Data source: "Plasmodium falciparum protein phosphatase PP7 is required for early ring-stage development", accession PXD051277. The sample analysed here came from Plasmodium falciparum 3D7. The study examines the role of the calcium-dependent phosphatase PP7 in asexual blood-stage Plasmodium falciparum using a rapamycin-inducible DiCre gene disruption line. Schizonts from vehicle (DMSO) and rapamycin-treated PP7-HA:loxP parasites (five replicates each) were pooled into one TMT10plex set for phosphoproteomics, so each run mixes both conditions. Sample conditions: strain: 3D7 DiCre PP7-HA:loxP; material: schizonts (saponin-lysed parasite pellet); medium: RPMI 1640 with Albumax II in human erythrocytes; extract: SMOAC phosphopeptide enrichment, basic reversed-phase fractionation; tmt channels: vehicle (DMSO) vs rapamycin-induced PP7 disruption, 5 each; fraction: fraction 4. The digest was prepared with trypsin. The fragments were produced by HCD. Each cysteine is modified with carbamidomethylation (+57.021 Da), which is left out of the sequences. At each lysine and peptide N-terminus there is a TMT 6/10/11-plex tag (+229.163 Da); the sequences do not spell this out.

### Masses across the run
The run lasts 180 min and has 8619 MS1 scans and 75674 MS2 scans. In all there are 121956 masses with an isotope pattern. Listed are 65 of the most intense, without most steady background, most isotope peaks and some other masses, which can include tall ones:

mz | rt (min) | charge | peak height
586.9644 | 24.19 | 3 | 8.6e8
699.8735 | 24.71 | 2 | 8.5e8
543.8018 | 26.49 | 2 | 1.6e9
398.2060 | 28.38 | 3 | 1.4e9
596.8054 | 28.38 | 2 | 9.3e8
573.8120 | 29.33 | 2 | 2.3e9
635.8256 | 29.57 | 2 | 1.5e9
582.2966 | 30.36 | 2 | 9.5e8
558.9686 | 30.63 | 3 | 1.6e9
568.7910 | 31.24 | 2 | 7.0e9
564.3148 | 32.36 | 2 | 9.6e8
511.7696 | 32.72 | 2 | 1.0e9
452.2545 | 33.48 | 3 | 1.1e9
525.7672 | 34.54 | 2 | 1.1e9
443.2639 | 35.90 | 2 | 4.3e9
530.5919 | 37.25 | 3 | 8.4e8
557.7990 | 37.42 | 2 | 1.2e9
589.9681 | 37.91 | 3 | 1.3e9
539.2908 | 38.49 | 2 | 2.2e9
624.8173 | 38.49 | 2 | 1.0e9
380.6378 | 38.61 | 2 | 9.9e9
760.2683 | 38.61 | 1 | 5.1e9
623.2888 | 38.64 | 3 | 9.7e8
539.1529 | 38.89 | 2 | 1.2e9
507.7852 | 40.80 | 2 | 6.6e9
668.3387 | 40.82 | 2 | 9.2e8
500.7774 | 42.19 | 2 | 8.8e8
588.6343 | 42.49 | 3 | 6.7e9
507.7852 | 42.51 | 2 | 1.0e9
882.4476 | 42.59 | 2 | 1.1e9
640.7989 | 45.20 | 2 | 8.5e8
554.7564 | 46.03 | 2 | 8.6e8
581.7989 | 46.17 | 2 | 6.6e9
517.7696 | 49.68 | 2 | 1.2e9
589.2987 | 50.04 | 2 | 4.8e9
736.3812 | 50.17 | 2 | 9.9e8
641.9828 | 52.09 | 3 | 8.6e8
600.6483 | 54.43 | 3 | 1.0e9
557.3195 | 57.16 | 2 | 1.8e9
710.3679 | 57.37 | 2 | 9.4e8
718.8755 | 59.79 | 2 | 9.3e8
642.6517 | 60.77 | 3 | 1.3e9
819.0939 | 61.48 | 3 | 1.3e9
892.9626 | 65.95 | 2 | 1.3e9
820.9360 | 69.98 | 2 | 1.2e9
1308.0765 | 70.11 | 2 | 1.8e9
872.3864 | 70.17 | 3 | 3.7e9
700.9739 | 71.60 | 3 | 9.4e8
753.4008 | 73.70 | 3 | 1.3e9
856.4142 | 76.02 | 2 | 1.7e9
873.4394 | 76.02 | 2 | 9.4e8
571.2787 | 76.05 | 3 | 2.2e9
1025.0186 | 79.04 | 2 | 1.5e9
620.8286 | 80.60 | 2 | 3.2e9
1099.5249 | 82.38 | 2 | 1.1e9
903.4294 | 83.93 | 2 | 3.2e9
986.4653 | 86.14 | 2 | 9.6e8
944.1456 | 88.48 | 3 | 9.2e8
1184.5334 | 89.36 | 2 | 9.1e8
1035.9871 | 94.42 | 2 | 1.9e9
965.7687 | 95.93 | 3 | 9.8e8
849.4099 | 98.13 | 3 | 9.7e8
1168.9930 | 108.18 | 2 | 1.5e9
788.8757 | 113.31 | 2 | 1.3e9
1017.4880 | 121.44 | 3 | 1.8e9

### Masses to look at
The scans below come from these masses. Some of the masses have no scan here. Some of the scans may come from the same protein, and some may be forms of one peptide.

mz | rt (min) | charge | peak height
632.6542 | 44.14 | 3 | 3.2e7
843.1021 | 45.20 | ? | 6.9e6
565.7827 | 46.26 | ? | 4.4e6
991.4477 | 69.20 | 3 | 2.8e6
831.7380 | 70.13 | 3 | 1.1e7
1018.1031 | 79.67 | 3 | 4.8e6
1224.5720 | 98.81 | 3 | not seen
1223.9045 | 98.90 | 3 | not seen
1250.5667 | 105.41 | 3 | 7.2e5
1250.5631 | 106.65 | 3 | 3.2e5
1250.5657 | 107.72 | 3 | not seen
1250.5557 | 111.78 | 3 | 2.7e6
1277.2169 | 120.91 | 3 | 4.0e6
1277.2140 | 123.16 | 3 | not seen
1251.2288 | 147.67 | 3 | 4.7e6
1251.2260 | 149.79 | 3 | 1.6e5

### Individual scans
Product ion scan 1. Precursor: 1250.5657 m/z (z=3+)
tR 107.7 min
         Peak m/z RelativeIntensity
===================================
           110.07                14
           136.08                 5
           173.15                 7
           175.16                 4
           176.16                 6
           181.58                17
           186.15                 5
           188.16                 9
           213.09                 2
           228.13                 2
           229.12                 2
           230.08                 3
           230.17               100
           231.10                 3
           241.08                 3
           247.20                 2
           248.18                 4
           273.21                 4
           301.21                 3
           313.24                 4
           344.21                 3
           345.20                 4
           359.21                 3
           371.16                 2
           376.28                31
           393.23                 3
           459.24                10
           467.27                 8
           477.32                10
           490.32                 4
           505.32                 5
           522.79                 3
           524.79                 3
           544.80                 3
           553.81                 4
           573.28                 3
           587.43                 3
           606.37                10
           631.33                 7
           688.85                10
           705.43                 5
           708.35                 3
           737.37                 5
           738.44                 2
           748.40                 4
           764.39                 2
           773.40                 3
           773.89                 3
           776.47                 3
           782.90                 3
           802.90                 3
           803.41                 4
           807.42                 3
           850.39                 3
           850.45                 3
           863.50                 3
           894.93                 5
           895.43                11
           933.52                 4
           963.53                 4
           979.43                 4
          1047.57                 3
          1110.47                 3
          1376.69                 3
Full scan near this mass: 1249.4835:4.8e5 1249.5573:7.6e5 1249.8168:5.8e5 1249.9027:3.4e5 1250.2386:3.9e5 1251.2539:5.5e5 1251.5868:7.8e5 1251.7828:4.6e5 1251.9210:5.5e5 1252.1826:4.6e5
Matches:
1. EYSQILY[+79.9663]AHSQESDINYIS[+79.9663]ENNQEEK 25%
2. EYSQILY[+79.9663]AHSQESDINY[+79.9663]ISENNQEEK 10%
3. EYSQILYAHS[+79.9663]QESDINYIS[+79.9663]ENNQEEK 10%
4. EYSQILY[+79.9663]AHSQES[+79.9663]DINYISENNQEEK 10%
Peak identities (best match): immonium H (110.07), immonium Y (136.08), cleaved tag (230.17), b1 (359.21), y1 (376.28), y2 (505.32), b4 (737.37), b5 (850.45), b6 (963.53)

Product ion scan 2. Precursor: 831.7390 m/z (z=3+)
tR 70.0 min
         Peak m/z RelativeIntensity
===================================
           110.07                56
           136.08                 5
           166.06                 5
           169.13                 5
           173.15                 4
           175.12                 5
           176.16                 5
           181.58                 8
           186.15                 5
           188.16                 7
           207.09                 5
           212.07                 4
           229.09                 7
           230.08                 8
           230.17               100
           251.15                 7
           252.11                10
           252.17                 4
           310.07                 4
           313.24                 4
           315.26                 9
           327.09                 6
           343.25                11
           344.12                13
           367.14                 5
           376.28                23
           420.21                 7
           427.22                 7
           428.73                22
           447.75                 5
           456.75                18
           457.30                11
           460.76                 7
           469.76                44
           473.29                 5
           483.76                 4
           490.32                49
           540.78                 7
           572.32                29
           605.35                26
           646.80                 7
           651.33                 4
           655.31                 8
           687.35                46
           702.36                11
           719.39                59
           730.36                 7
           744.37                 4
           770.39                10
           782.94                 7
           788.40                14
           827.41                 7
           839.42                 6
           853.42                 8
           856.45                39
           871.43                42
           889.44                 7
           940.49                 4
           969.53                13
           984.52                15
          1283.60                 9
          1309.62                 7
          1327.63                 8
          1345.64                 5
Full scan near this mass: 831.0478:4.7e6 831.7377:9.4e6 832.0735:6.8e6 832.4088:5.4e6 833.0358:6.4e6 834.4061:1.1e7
Matches:
1. LNDDTT[+79.9663]INNDVIHNDNK 85%
2. LNDDT[+79.9663]TINNDVIHNDNK 10%
Peak identities (best match): immonium H (110.07), internal NN (229.09), internal ND (230.08), cleaved tag (230.17), internal IH (251.15), internal HN (252.11), a1 (315.26), b1 (343.25), internal NND (344.12), internal HND (367.14), y1 (376.28), y5-NH3++ (420.21), y5++ (428.73), b2 (457.30), y2-NH3 (473.29), y2 (490.32), b3 (572.32), y3 (605.35), b4 (687.35), y4-NH3 (702.36), y4 (719.39), b5-H2O (770.39), b5 (788.40), y5-NH3 (839.42), y5 (856.45), b6-H3PO4 (871.43), y6 (969.53), b7-H3PO4 (984.52), b10-H3PO4 (1327.63)

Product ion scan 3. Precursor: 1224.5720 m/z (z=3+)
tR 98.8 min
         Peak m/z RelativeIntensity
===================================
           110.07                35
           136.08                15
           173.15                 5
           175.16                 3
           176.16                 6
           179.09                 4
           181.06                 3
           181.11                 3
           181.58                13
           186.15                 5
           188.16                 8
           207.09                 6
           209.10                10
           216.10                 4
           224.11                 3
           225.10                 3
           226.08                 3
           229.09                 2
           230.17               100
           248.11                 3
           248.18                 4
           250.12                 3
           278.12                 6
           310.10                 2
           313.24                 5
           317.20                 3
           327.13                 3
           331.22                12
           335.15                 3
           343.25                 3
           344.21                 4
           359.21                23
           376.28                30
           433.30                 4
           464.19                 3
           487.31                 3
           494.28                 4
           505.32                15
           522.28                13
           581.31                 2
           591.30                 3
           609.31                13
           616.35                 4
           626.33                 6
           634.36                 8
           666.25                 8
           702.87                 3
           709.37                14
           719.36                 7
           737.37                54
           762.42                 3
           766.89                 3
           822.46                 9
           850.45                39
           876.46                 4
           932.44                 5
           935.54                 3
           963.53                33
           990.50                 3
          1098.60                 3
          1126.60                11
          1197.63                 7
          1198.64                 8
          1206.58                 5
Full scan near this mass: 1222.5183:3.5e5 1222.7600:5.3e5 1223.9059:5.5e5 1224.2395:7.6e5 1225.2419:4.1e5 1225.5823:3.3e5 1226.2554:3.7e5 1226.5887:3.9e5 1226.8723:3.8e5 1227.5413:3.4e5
Matches:
1. EYSQILYAHS[+79.9663]QESDINYISENNQEEK at M+2 35%
2. EYSQILYAHSQES[+79.9663]DINYISENNQEEK at M+2 30%
3. EYSQILYAHSQESDINY[+79.9663]ISENNQEEK at M+2 25%
Peak identities (best match): immonium H (110.07), immonium Y (136.08), internal AH-CO (181.11), internal AH (209.10), internal SQ (216.10), internal NN (229.09), cleaved tag (230.17), a1 (331.22), b1 (359.21), y1 (376.28), y2-H2O (487.31), a2 (494.28), y2 (505.32), b2 (522.28), a3 (581.31), b3-H2O (591.30), b3 (609.31), y3-H2O (616.35), y3 (634.36), a4 (709.37), b4-H2O (719.36), b4 (737.37), y4 (762.42), a5 (822.46), b5 (850.45), y5 (876.46), a6 (935.54), b6 (963.53), y6 (990.50), a7 (1098.60), b7 (1126.60), b8 (1197.63), b8 M+1 (1198.64), y8 (1206.58)

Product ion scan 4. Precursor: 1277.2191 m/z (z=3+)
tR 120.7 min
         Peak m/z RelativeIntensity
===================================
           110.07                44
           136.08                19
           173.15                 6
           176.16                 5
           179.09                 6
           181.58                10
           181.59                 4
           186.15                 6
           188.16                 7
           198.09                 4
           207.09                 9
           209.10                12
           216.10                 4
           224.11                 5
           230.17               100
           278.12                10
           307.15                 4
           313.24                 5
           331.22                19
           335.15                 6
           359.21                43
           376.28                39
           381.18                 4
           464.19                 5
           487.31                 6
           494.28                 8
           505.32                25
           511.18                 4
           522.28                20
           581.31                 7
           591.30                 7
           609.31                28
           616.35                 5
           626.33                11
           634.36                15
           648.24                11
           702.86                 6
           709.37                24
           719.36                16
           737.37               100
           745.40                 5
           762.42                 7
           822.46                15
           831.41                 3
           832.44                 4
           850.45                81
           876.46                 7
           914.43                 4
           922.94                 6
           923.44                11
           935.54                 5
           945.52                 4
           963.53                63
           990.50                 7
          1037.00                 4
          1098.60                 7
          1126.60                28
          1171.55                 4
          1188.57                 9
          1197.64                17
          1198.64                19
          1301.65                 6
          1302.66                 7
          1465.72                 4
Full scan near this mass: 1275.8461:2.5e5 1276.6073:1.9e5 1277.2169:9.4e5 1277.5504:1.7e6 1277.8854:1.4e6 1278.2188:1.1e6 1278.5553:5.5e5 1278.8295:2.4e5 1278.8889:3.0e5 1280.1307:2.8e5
Matches:
1. EYSQILYAHS[+79.9663]QES[+79.9663]DINYIS[+79.9663]ENNQEEK 85%
2. EYSQILYAHS[+79.9663]QESDINY[+79.9663]IS[+79.9663]ENNQEEK 10%
3. EYSQILYAHSQES[+79.9663]DINY[+79.9663]IS[+79.9663]ENNQEEK 5%
Peak identities (best match): immonium H (110.07), immonium Y (136.08), internal SQ-H2O (198.09), internal AH (209.10), internal SQ (216.10), cleaved tag (230.17), a1 (331.22), b1 (359.21), y1 (376.28), y2-H2O (487.31), a2 (494.28), y2 (505.32), b2 (522.28), a3 (581.31), b3-H2O (591.30), b3 (609.31), y3-H2O (616.35), y3 (634.36), a4 (709.37), b4-H2O (719.36), b4 (737.37), y4-NH3 (745.40), y4 (762.42), a5 (822.46), b5-H2O (832.44), b5 (850.45), y5 (876.46), a6 (935.54), b6-H2O (945.52), b6 (963.53), y6 (990.50), a7 (1098.60), b7 (1126.60), y8-H3PO4 (1188.57), b8 (1197.64), b8 M+1 (1198.64), y9-H3PO4 (1301.65), y9-H3PO4 M+1 (1302.66)

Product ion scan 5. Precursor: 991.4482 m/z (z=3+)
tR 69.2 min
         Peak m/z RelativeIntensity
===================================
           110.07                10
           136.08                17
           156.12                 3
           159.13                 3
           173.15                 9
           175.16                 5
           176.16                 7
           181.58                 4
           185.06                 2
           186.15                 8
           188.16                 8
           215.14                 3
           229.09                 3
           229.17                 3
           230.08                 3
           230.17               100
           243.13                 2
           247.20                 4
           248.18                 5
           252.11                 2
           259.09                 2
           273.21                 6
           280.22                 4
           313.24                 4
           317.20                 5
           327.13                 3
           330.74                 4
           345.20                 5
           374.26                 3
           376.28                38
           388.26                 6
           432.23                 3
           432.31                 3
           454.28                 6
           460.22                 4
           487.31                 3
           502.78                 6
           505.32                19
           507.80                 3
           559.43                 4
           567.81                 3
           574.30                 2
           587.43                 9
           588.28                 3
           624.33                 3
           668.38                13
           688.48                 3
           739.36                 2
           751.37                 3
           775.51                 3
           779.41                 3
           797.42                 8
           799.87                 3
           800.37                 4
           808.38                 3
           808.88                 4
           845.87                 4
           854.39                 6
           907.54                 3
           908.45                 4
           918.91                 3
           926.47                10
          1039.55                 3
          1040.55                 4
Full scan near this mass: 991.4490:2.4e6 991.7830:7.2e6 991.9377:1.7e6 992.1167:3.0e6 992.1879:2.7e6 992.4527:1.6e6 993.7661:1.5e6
Matches:
1. KTSCS[+79.9663]ENNDDDEIEEYEK 98%
Peak identities: immonium Y (136.08), cleaved tag (230.17), y1 (376.28), b3++ (388.26), y2-H2O (487.31), b5-H3PO4++ (502.78), y2 (505.32), a1 (559.43), b1 (587.43), b7-H3PO4++ (624.33), y3 (668.38), b2 (688.48), b3 (775.51), y4-H2O (779.41), y4 (797.42), y5-H2O (908.45), y5 (926.47), y6 (1039.55), y6 M+1 (1040.55)

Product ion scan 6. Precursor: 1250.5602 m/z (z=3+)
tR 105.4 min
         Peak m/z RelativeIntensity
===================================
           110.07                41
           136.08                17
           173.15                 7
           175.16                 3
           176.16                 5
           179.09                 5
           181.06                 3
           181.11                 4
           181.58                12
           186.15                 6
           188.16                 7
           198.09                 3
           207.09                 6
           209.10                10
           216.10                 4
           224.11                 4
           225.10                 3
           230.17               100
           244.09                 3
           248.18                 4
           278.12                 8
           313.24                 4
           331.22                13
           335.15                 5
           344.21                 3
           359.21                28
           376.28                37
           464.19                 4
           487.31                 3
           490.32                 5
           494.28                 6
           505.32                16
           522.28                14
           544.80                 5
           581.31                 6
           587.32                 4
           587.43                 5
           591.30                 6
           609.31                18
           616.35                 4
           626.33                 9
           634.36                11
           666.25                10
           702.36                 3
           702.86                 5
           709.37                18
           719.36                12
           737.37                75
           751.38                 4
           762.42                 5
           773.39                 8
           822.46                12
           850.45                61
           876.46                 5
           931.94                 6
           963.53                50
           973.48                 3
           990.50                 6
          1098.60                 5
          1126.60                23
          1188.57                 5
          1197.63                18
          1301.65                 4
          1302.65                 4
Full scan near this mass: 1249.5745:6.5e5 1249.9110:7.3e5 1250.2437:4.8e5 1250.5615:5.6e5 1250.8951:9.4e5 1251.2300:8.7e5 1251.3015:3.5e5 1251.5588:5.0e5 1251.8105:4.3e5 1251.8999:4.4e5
Against scan 4, this peptide measures about 79.98 Da lighter. Recurring here: that scan's b7, b8, y1, y2, y3, y4, y5 and y6.
Matches:
1. EYSQILYAHS[+79.9663]QESDINYIS[+79.9663]ENNQEEK 90%
2. EYSQILYAHSQES[+79.9663]DINYIS[+79.9663]ENNQEEK 5%
Peak identities (best match): immonium H (110.07), immonium Y (136.08), internal AH-CO (181.11), internal SQ-H2O (198.09), internal AH (209.10), internal SQ (216.10), cleaved tag (230.17), internal EN (244.09), a1 (331.22), b1 (359.21), y1 (376.28), y2-H2O (487.31), a2 (494.28), y2 (505.32), b2 (522.28), a3 (581.31), b3-H2O (591.30), b3 (609.31), y3-H2O (616.35), y3 (634.36), b10-H3PO4++ (702.36), b10-H3PO4++ M+1 (702.86), a4 (709.37), b4-H2O (719.36), b4 (737.37), y4 (762.42), a5 (822.46), b5 (850.45), y5 (876.46), b14-H3PO4++ (931.94), b6 (963.53), y6-NH3 (973.48), y6 (990.50), a7 (1098.60), b7 (1126.60), y8-H3PO4 (1188.57), b8 (1197.63), y9-H3PO4 (1301.65), y9-H3PO4 M+1 (1302.65)

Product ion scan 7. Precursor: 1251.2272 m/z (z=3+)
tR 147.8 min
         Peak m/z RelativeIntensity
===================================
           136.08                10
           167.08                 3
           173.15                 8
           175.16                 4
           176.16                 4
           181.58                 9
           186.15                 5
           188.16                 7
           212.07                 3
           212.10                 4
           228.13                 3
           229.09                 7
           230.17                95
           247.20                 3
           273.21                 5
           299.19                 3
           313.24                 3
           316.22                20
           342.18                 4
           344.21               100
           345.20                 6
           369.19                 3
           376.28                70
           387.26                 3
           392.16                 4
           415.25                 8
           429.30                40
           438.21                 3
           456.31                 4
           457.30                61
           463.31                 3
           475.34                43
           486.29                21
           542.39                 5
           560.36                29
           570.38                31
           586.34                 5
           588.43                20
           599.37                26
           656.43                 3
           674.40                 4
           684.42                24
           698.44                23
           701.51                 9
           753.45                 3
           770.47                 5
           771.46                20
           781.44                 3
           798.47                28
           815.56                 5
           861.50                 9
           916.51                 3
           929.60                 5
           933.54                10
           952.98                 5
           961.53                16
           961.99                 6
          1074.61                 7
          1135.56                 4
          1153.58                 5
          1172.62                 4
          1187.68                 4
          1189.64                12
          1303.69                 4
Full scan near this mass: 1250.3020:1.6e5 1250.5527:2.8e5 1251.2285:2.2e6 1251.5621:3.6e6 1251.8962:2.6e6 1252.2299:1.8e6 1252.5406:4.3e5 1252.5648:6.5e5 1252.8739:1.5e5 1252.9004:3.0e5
Matches:
1. NIINNYIDNYS[+79.9663]PRDS[+79.9663]S[+79.9663]NDEENNLIVK 35%
2. NIINNYIDNY[+79.9663]S[+79.9663]PRDSS[+79.9663]NDEENNLIVK 25%
3. NIINNYIDNY[+79.9663]S[+79.9663]PRDS[+79.9663]SNDEENNLIVK 25%
4. NIINNYIDNY[+79.9663]SPRDS[+79.9663]S[+79.9663]NDEENNLIVK 5%
Peak identities (best match): immonium Y (136.08), internal IN (228.13), internal NN (229.09), cleaved tag (230.17), a1 (316.22), internal INN (342.18), b1 (344.21), internal PRD (369.19), y1 (376.28), internal NNY (392.16), a2 (429.30), b2 (457.30), y2 (475.34), a3 (542.39), b3 (570.38), y3 (588.43), a4 (656.43), b4 (684.42), y4 (701.51), a5 (770.47), b5-NH3 (781.44), b5 (798.47), y5 (815.56), y6 (929.60), a6 (933.54), b6 (961.53), b7 (1074.61), b8-NH3 (1172.62), y8 (1187.68), b8 (1189.64), b9 (1303.69)

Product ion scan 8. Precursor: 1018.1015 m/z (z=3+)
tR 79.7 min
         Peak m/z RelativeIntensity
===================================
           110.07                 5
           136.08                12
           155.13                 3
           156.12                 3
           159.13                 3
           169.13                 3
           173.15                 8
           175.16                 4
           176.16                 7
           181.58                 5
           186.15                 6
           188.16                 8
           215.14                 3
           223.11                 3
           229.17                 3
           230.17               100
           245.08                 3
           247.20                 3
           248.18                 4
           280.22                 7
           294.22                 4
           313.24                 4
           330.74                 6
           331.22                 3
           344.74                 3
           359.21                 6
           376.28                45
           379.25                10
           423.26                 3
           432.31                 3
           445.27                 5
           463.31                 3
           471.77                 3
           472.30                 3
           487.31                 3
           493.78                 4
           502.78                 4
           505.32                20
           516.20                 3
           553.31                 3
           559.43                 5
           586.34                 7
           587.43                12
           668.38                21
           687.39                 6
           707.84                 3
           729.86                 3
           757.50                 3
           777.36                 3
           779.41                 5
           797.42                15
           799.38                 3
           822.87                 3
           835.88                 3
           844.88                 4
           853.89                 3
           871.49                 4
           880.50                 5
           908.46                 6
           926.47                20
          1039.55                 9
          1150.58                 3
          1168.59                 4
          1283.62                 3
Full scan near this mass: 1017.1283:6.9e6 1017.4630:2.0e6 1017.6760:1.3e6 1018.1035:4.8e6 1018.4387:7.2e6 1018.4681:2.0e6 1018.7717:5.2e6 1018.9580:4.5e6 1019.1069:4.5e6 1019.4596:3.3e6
Compared with scan 5, this peptide measures about 79.96 Da heavier. The peaks in common include that scan's b1, y1, y2, y3, y4, y5 and y6.
Matches:
1. KTS[+79.9663]CS[+79.9663]ENNDDDEIEEYEK 90%
2. KT[+79.9663]SCS[+79.9663]ENNDDDEIEEYEK 10%
Peak identities (best match): immonium Y (136.08), cleaved tag (230.17), internal DE (245.08), b1++ (294.22), b2++ (344.74), y1 (376.28), b3-H3PO4++ (379.25), y2-H2O (487.31), y2 (505.32), a1 (559.43), b1 (587.43), y3 (668.38), b3-H3PO4 (757.50), y4-H2O (779.41), y4 (797.42), y5-H2O (908.46), y5 (926.47), y6 (1039.55), y7-H2O (1150.58), y7 (1168.59), y8 (1283.62)

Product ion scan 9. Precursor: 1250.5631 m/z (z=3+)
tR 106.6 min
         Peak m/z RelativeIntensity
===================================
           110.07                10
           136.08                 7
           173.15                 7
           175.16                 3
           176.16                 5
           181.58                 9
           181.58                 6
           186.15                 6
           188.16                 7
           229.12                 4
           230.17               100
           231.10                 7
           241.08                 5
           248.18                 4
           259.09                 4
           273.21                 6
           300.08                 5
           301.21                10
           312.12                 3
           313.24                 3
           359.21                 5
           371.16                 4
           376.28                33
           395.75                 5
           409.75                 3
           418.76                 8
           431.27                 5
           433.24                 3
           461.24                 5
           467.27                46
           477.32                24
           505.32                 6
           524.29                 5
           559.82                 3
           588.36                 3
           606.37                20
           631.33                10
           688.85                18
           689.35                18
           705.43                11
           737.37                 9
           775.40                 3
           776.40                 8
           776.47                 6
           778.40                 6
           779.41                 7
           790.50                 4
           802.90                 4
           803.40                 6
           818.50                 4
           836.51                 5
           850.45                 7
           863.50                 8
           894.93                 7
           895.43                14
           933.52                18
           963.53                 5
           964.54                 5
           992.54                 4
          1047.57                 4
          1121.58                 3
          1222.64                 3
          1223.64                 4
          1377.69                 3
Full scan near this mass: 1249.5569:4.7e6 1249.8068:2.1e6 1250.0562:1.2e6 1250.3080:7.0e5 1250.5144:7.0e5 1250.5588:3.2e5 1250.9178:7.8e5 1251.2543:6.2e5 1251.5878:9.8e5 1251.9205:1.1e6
Matches:
1. EYSQILYAHSQES[+79.9663]DINYIS[+79.9663]ENNQEEK 30%
2. EYSQILYAHSQESDINY[+79.9663]IS[+79.9663]ENNQEEK 20%
3. EYSQILY[+79.9663]AHSQESDINYIS[+79.9663]ENNQEEK 10%
4. EYSQILYAHSQES[+79.9663]DINY[+79.9663]ISENNQEEK 5%
Peak identities (best match): immonium H (110.07), immonium Y (136.08), cleaved tag (230.17), b1 (359.21), y1 (376.28), y2 (505.32), b4 (737.37), b11++ (775.40), b5 (850.45), b6 (963.53), b6 M+1 (964.54)

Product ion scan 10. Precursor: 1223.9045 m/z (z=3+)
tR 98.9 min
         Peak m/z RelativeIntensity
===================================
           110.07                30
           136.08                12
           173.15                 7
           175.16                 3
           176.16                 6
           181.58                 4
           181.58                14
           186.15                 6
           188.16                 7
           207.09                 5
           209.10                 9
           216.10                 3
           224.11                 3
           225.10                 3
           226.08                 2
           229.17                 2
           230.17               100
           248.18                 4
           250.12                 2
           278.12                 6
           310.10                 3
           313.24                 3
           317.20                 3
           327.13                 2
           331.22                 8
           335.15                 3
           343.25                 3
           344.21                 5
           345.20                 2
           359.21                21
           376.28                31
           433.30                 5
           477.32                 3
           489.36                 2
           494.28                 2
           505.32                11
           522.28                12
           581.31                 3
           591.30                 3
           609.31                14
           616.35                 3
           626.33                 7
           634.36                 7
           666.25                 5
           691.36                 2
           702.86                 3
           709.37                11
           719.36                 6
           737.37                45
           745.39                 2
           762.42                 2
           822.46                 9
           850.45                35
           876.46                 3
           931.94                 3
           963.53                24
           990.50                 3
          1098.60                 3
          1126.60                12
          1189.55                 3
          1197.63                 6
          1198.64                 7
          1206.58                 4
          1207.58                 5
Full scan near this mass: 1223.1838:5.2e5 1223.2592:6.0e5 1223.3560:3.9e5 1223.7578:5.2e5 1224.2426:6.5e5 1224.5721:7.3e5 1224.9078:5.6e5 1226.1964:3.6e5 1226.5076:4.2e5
Compared with scan 6, the neutral mass is about 79.97 Da lighter. The peaks in common include that scan's b7, b8, y1, y2, y3, y4, y5 and y6.
Matches:
1. EYSQILYAHS[+79.9663]QESDINYISENNQEEK 55%
2. EYSQILYAHSQES[+79.9663]DINYISENNQEEK 40%
3. EYSQILYAHSQESDINY[+79.9663]ISENNQEEK 5%
Peak identities (best match): immonium H (110.07), immonium Y (136.08), internal AH (209.10), internal SQ (216.10), cleaved tag (230.17), a1 (331.22), b1 (359.21), y1 (376.28), a2 (494.28), y2 (505.32), b2 (522.28), a3 (581.31), b3-H2O (591.30), b3 (609.31), y3-H2O (616.35), y3 (634.36), a4 (709.37), b4-H2O (719.36), b4 (737.37), y4-NH3 (745.39), y4 (762.42), a5 (822.46), b5 (850.45), y5 (876.46), b14-H3PO4++ (931.94), b6 (963.53), y6 (990.50), a7 (1098.60), b7 (1126.60), y8-NH3 (1189.55), b8 (1197.63), b8 M+1 (1198.64), y8 (1206.58), y8 M+1 (1207.58)

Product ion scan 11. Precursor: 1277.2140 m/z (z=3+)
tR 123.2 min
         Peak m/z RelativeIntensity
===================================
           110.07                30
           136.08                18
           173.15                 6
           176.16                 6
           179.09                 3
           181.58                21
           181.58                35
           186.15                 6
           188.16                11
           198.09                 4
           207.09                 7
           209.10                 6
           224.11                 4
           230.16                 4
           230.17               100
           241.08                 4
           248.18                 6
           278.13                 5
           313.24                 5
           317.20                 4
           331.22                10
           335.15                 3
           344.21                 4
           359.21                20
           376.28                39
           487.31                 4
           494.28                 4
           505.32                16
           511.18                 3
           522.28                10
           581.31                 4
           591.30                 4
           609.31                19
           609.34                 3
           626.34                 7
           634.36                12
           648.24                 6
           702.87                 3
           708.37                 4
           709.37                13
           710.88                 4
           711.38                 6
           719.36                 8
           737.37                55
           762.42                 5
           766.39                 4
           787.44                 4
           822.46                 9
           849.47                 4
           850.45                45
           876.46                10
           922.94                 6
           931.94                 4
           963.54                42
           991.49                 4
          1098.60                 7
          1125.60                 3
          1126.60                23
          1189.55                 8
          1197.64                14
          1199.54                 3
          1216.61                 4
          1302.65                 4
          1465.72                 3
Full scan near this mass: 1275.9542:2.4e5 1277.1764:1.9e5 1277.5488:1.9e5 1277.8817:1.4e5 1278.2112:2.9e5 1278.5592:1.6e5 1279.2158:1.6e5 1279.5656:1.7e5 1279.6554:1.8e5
The same precursor as scan 4, but 2 min later. A modification may sit on another residue here, which would move the fragments between the two sites. Shared peaks include that scan's b6, b7, b8, y1, y2, y3, y4 and y5.
Matches:
1. EYSQILYAHS[+79.9663]QESDINY[+79.9663]IS[+79.9663]ENNQEEK 70%
2. EYSQILYAHSQES[+79.9663]DINY[+79.9663]IS[+79.9663]ENNQEEK 10%
3. EYSQILYAHS[+79.9663]QES[+79.9663]DINYIS[+79.9663]ENNQEEK 10%
Peak identities (best match): immonium H (110.07), immonium Y (136.08), internal AH (209.10), cleaved tag (230.17), a1 (331.22), b1 (359.21), y1 (376.28), y2-H2O (487.31), a2 (494.28), y2 (505.32), b2 (522.28), a3 (581.31), b3-H2O (591.30), b3 (609.31), y3 (634.36), a4 (709.37), b4-H2O (719.36), b4 (737.37), y4 (762.42), b11-H3PO4++ (766.39), a5 (822.46), b5 (850.45), y5 (876.46), b14-H3PO4++ (931.94), b6 (963.54), a7 (1098.60), b7 (1126.60), b8 (1197.64)

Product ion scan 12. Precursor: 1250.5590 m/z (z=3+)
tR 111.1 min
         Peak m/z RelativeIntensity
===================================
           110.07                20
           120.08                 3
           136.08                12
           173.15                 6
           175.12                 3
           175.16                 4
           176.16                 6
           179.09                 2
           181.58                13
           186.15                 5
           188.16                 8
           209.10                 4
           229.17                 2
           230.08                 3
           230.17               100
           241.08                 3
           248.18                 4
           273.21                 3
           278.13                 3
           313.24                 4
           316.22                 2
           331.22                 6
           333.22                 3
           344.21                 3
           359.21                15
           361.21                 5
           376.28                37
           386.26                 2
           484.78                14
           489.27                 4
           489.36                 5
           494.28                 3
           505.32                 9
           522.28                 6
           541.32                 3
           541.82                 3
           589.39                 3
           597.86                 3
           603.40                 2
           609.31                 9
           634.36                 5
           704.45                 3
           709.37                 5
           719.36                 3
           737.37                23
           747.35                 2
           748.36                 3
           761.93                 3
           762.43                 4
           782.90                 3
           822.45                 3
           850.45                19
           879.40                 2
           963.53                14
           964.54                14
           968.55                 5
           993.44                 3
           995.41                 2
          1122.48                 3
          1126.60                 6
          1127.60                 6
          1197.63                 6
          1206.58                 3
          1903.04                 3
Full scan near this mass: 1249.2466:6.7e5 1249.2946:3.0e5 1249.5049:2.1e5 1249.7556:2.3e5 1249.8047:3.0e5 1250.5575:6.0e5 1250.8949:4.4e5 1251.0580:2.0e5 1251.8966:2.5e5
The same precursor as scan 6, but 6 min later. A modification may sit on another residue here, which would move the fragments between the two sites. Recurring here: scan 6's b4, b5, b6, b7, b8, y1, y2 and y3.
Matches:
1. EYSQILYAHS[+79.9663]QES[+79.9663]DINYISENNQEEK 50%
2. EYSQILYAHS[+79.9663]QESDINY[+79.9663]ISENNQEEK 20%
3. EYSQILYAHSQES[+79.9663]DINY[+79.9663]ISENNQEEK 20%
Peak identities (best match): immonium H (110.07), immonium Y (136.08), internal AH (209.10), cleaved tag (230.17), a1 (331.22), b1 (359.21), y1 (376.28), a2 (494.28), y2 (505.32), b2 (522.28), b3 (609.31), y3 (634.36), a4 (709.37), b4-H2O (719.36), b4 (737.37), a5 (822.45), b5 (850.45), b6 (963.53), b6 M+1 (964.54), b7 (1126.60), b7 M+1 (1127.60), b8 (1197.63), y8 (1206.58)

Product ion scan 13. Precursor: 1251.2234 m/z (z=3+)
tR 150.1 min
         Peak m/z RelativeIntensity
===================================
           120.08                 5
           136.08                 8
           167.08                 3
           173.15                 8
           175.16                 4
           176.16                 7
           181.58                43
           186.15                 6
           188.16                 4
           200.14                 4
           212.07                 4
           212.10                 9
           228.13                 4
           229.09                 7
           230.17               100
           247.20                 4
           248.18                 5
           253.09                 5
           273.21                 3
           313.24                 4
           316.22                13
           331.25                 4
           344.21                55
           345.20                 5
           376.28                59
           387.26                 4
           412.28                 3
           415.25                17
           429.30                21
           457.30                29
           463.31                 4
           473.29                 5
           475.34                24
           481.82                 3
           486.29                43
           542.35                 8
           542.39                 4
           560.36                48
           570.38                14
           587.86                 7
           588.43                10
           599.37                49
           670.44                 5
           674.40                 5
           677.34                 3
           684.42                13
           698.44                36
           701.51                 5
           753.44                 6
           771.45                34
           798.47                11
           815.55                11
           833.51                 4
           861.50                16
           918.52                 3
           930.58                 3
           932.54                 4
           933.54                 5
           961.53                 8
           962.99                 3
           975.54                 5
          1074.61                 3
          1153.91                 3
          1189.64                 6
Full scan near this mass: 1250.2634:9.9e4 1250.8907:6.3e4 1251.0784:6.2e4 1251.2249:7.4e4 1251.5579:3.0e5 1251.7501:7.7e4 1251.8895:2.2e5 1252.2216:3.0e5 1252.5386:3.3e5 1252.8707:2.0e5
Matches:
1. NIINNYIDNYS[+79.9663]PRDS[+79.9663]S[+79.9663]NDEENNLIVK 30%
2. NIINNYIDNY[+79.9663]S[+79.9663]PRDSS[+79.9663]NDEENNLIVK 30%
3. NIINNYIDNY[+79.9663]S[+79.9663]PRDS[+79.9663]SNDEENNLIVK 25%
4. NIINNYIDNY[+79.9663]SPRDS[+79.9663]S[+79.9663]NDEENNLIVK 10%
Peak identities (best match): immonium Y (136.08), cleaved tag (230.17), a1 (316.22), b1 (344.21), y1 (376.28), a2 (429.30), b2 (457.30), y2 (475.34), a3 (542.39), b3 (570.38), y3 (588.43), b4 (684.42), y4 (701.51), b5 (798.47), y5 (815.55), a6 (933.54), b6 (961.53), b7 (1074.61), b8 (1189.64)

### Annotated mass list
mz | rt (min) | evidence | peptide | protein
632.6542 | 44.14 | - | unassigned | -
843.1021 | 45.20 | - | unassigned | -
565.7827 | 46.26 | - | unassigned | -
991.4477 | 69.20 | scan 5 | KTSCS[+79.9663]ENNDDDEIEEYEK | Vacuolar protein sorting-associated protein 33, putative (Q8I2G8)
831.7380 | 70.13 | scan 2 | LNDDTT[+79.9663]INNDVIHNDNK (site uncertain) | Vacuolar protein sorting-associated protein 33, putative (Q8I2G8)
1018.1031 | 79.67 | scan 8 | KTS[+79.9663]CS[+79.9663]ENNDDDEIEEYEK (site uncertain) | Vacuolar protein sorting-associated protein 33, putative (Q8I2G8)
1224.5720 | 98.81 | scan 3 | EYSQILYAHS[+79.9663]QESDINYISENNQEEK at M+2 (site uncertain) | Vacuolar protein sorting-associated protein 33, putative (Q8I2G8)
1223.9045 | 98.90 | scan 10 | EYSQILYAHS[+79.9663]QESDINYISENNQEEK (site uncertain) | Vacuolar protein sorting-associated protein 33, putative (Q8I2G8)
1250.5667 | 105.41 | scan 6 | EYSQILYAHS[+79.9663]QESDINYIS[+79.9663]ENNQEEK (site uncertain) | Vacuolar protein sorting-associated protein 33, putative (Q8I2G8)
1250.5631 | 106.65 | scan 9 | EYSQILYAHSQES[+79.9663]DINYIS[+79.9663]ENNQEEK (only a guess) | Vacuolar protein sorting-associated protein 33, putative (Q8I2G8), if the peptide is right
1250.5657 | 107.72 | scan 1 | EYSQILY[+79.9663]AHSQESDINYIS[+79.9663]ENNQEEK (only a guess) | Vacuolar protein sorting-associated protein 33, putative (Q8I2G8), if the peptide is right
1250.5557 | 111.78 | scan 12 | EYSQILYAHS[+79.9663]QES[+79.9663]DINYISENNQEEK (site uncertain) | Vacuolar protein sorting-associated protein 33, putative (Q8I2G8)
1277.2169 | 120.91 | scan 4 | EYSQILYAHS[+79.9663]QES[+79.9663]DINYIS[+79.9663]ENNQEEK (site uncertain) | Vacuolar protein sorting-associated protein 33, putative (Q8I2G8)
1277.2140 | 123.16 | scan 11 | EYSQILYAHS[+79.9663]QESDINY[+79.9663]IS[+79.9663]ENNQEEK (site uncertain) | Vacuolar protein sorting-associated protein 33, putative (Q8I2G8)
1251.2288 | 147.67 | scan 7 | NIINNYIDNYS[+79.9663]PRDS[+79.9663]S[+79.9663]NDEENNLIVK (site uncertain) | Vacuolar protein sorting-associated protein 33, putative (Q8I2G8)
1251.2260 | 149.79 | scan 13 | NIINNYIDNYS[+79.9663]PRDS[+79.9663]S[+79.9663]NDEENNLIVK (site uncertain) | Vacuolar protein sorting-associated protein 33, putative (Q8I2G8)

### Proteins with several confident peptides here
- Scans 2, 3, 4, 5, 6, 7, 8, 10, 11, 12 and 13: 4 peptides of Vacuolar protein sorting-associated protein 33, putative (PF3D7_0935200, Q8I2G8). These scans cover residues 448-465, 481-523 and 601-626 of its 1147 residues. Scans 1 and 9 may belong here too.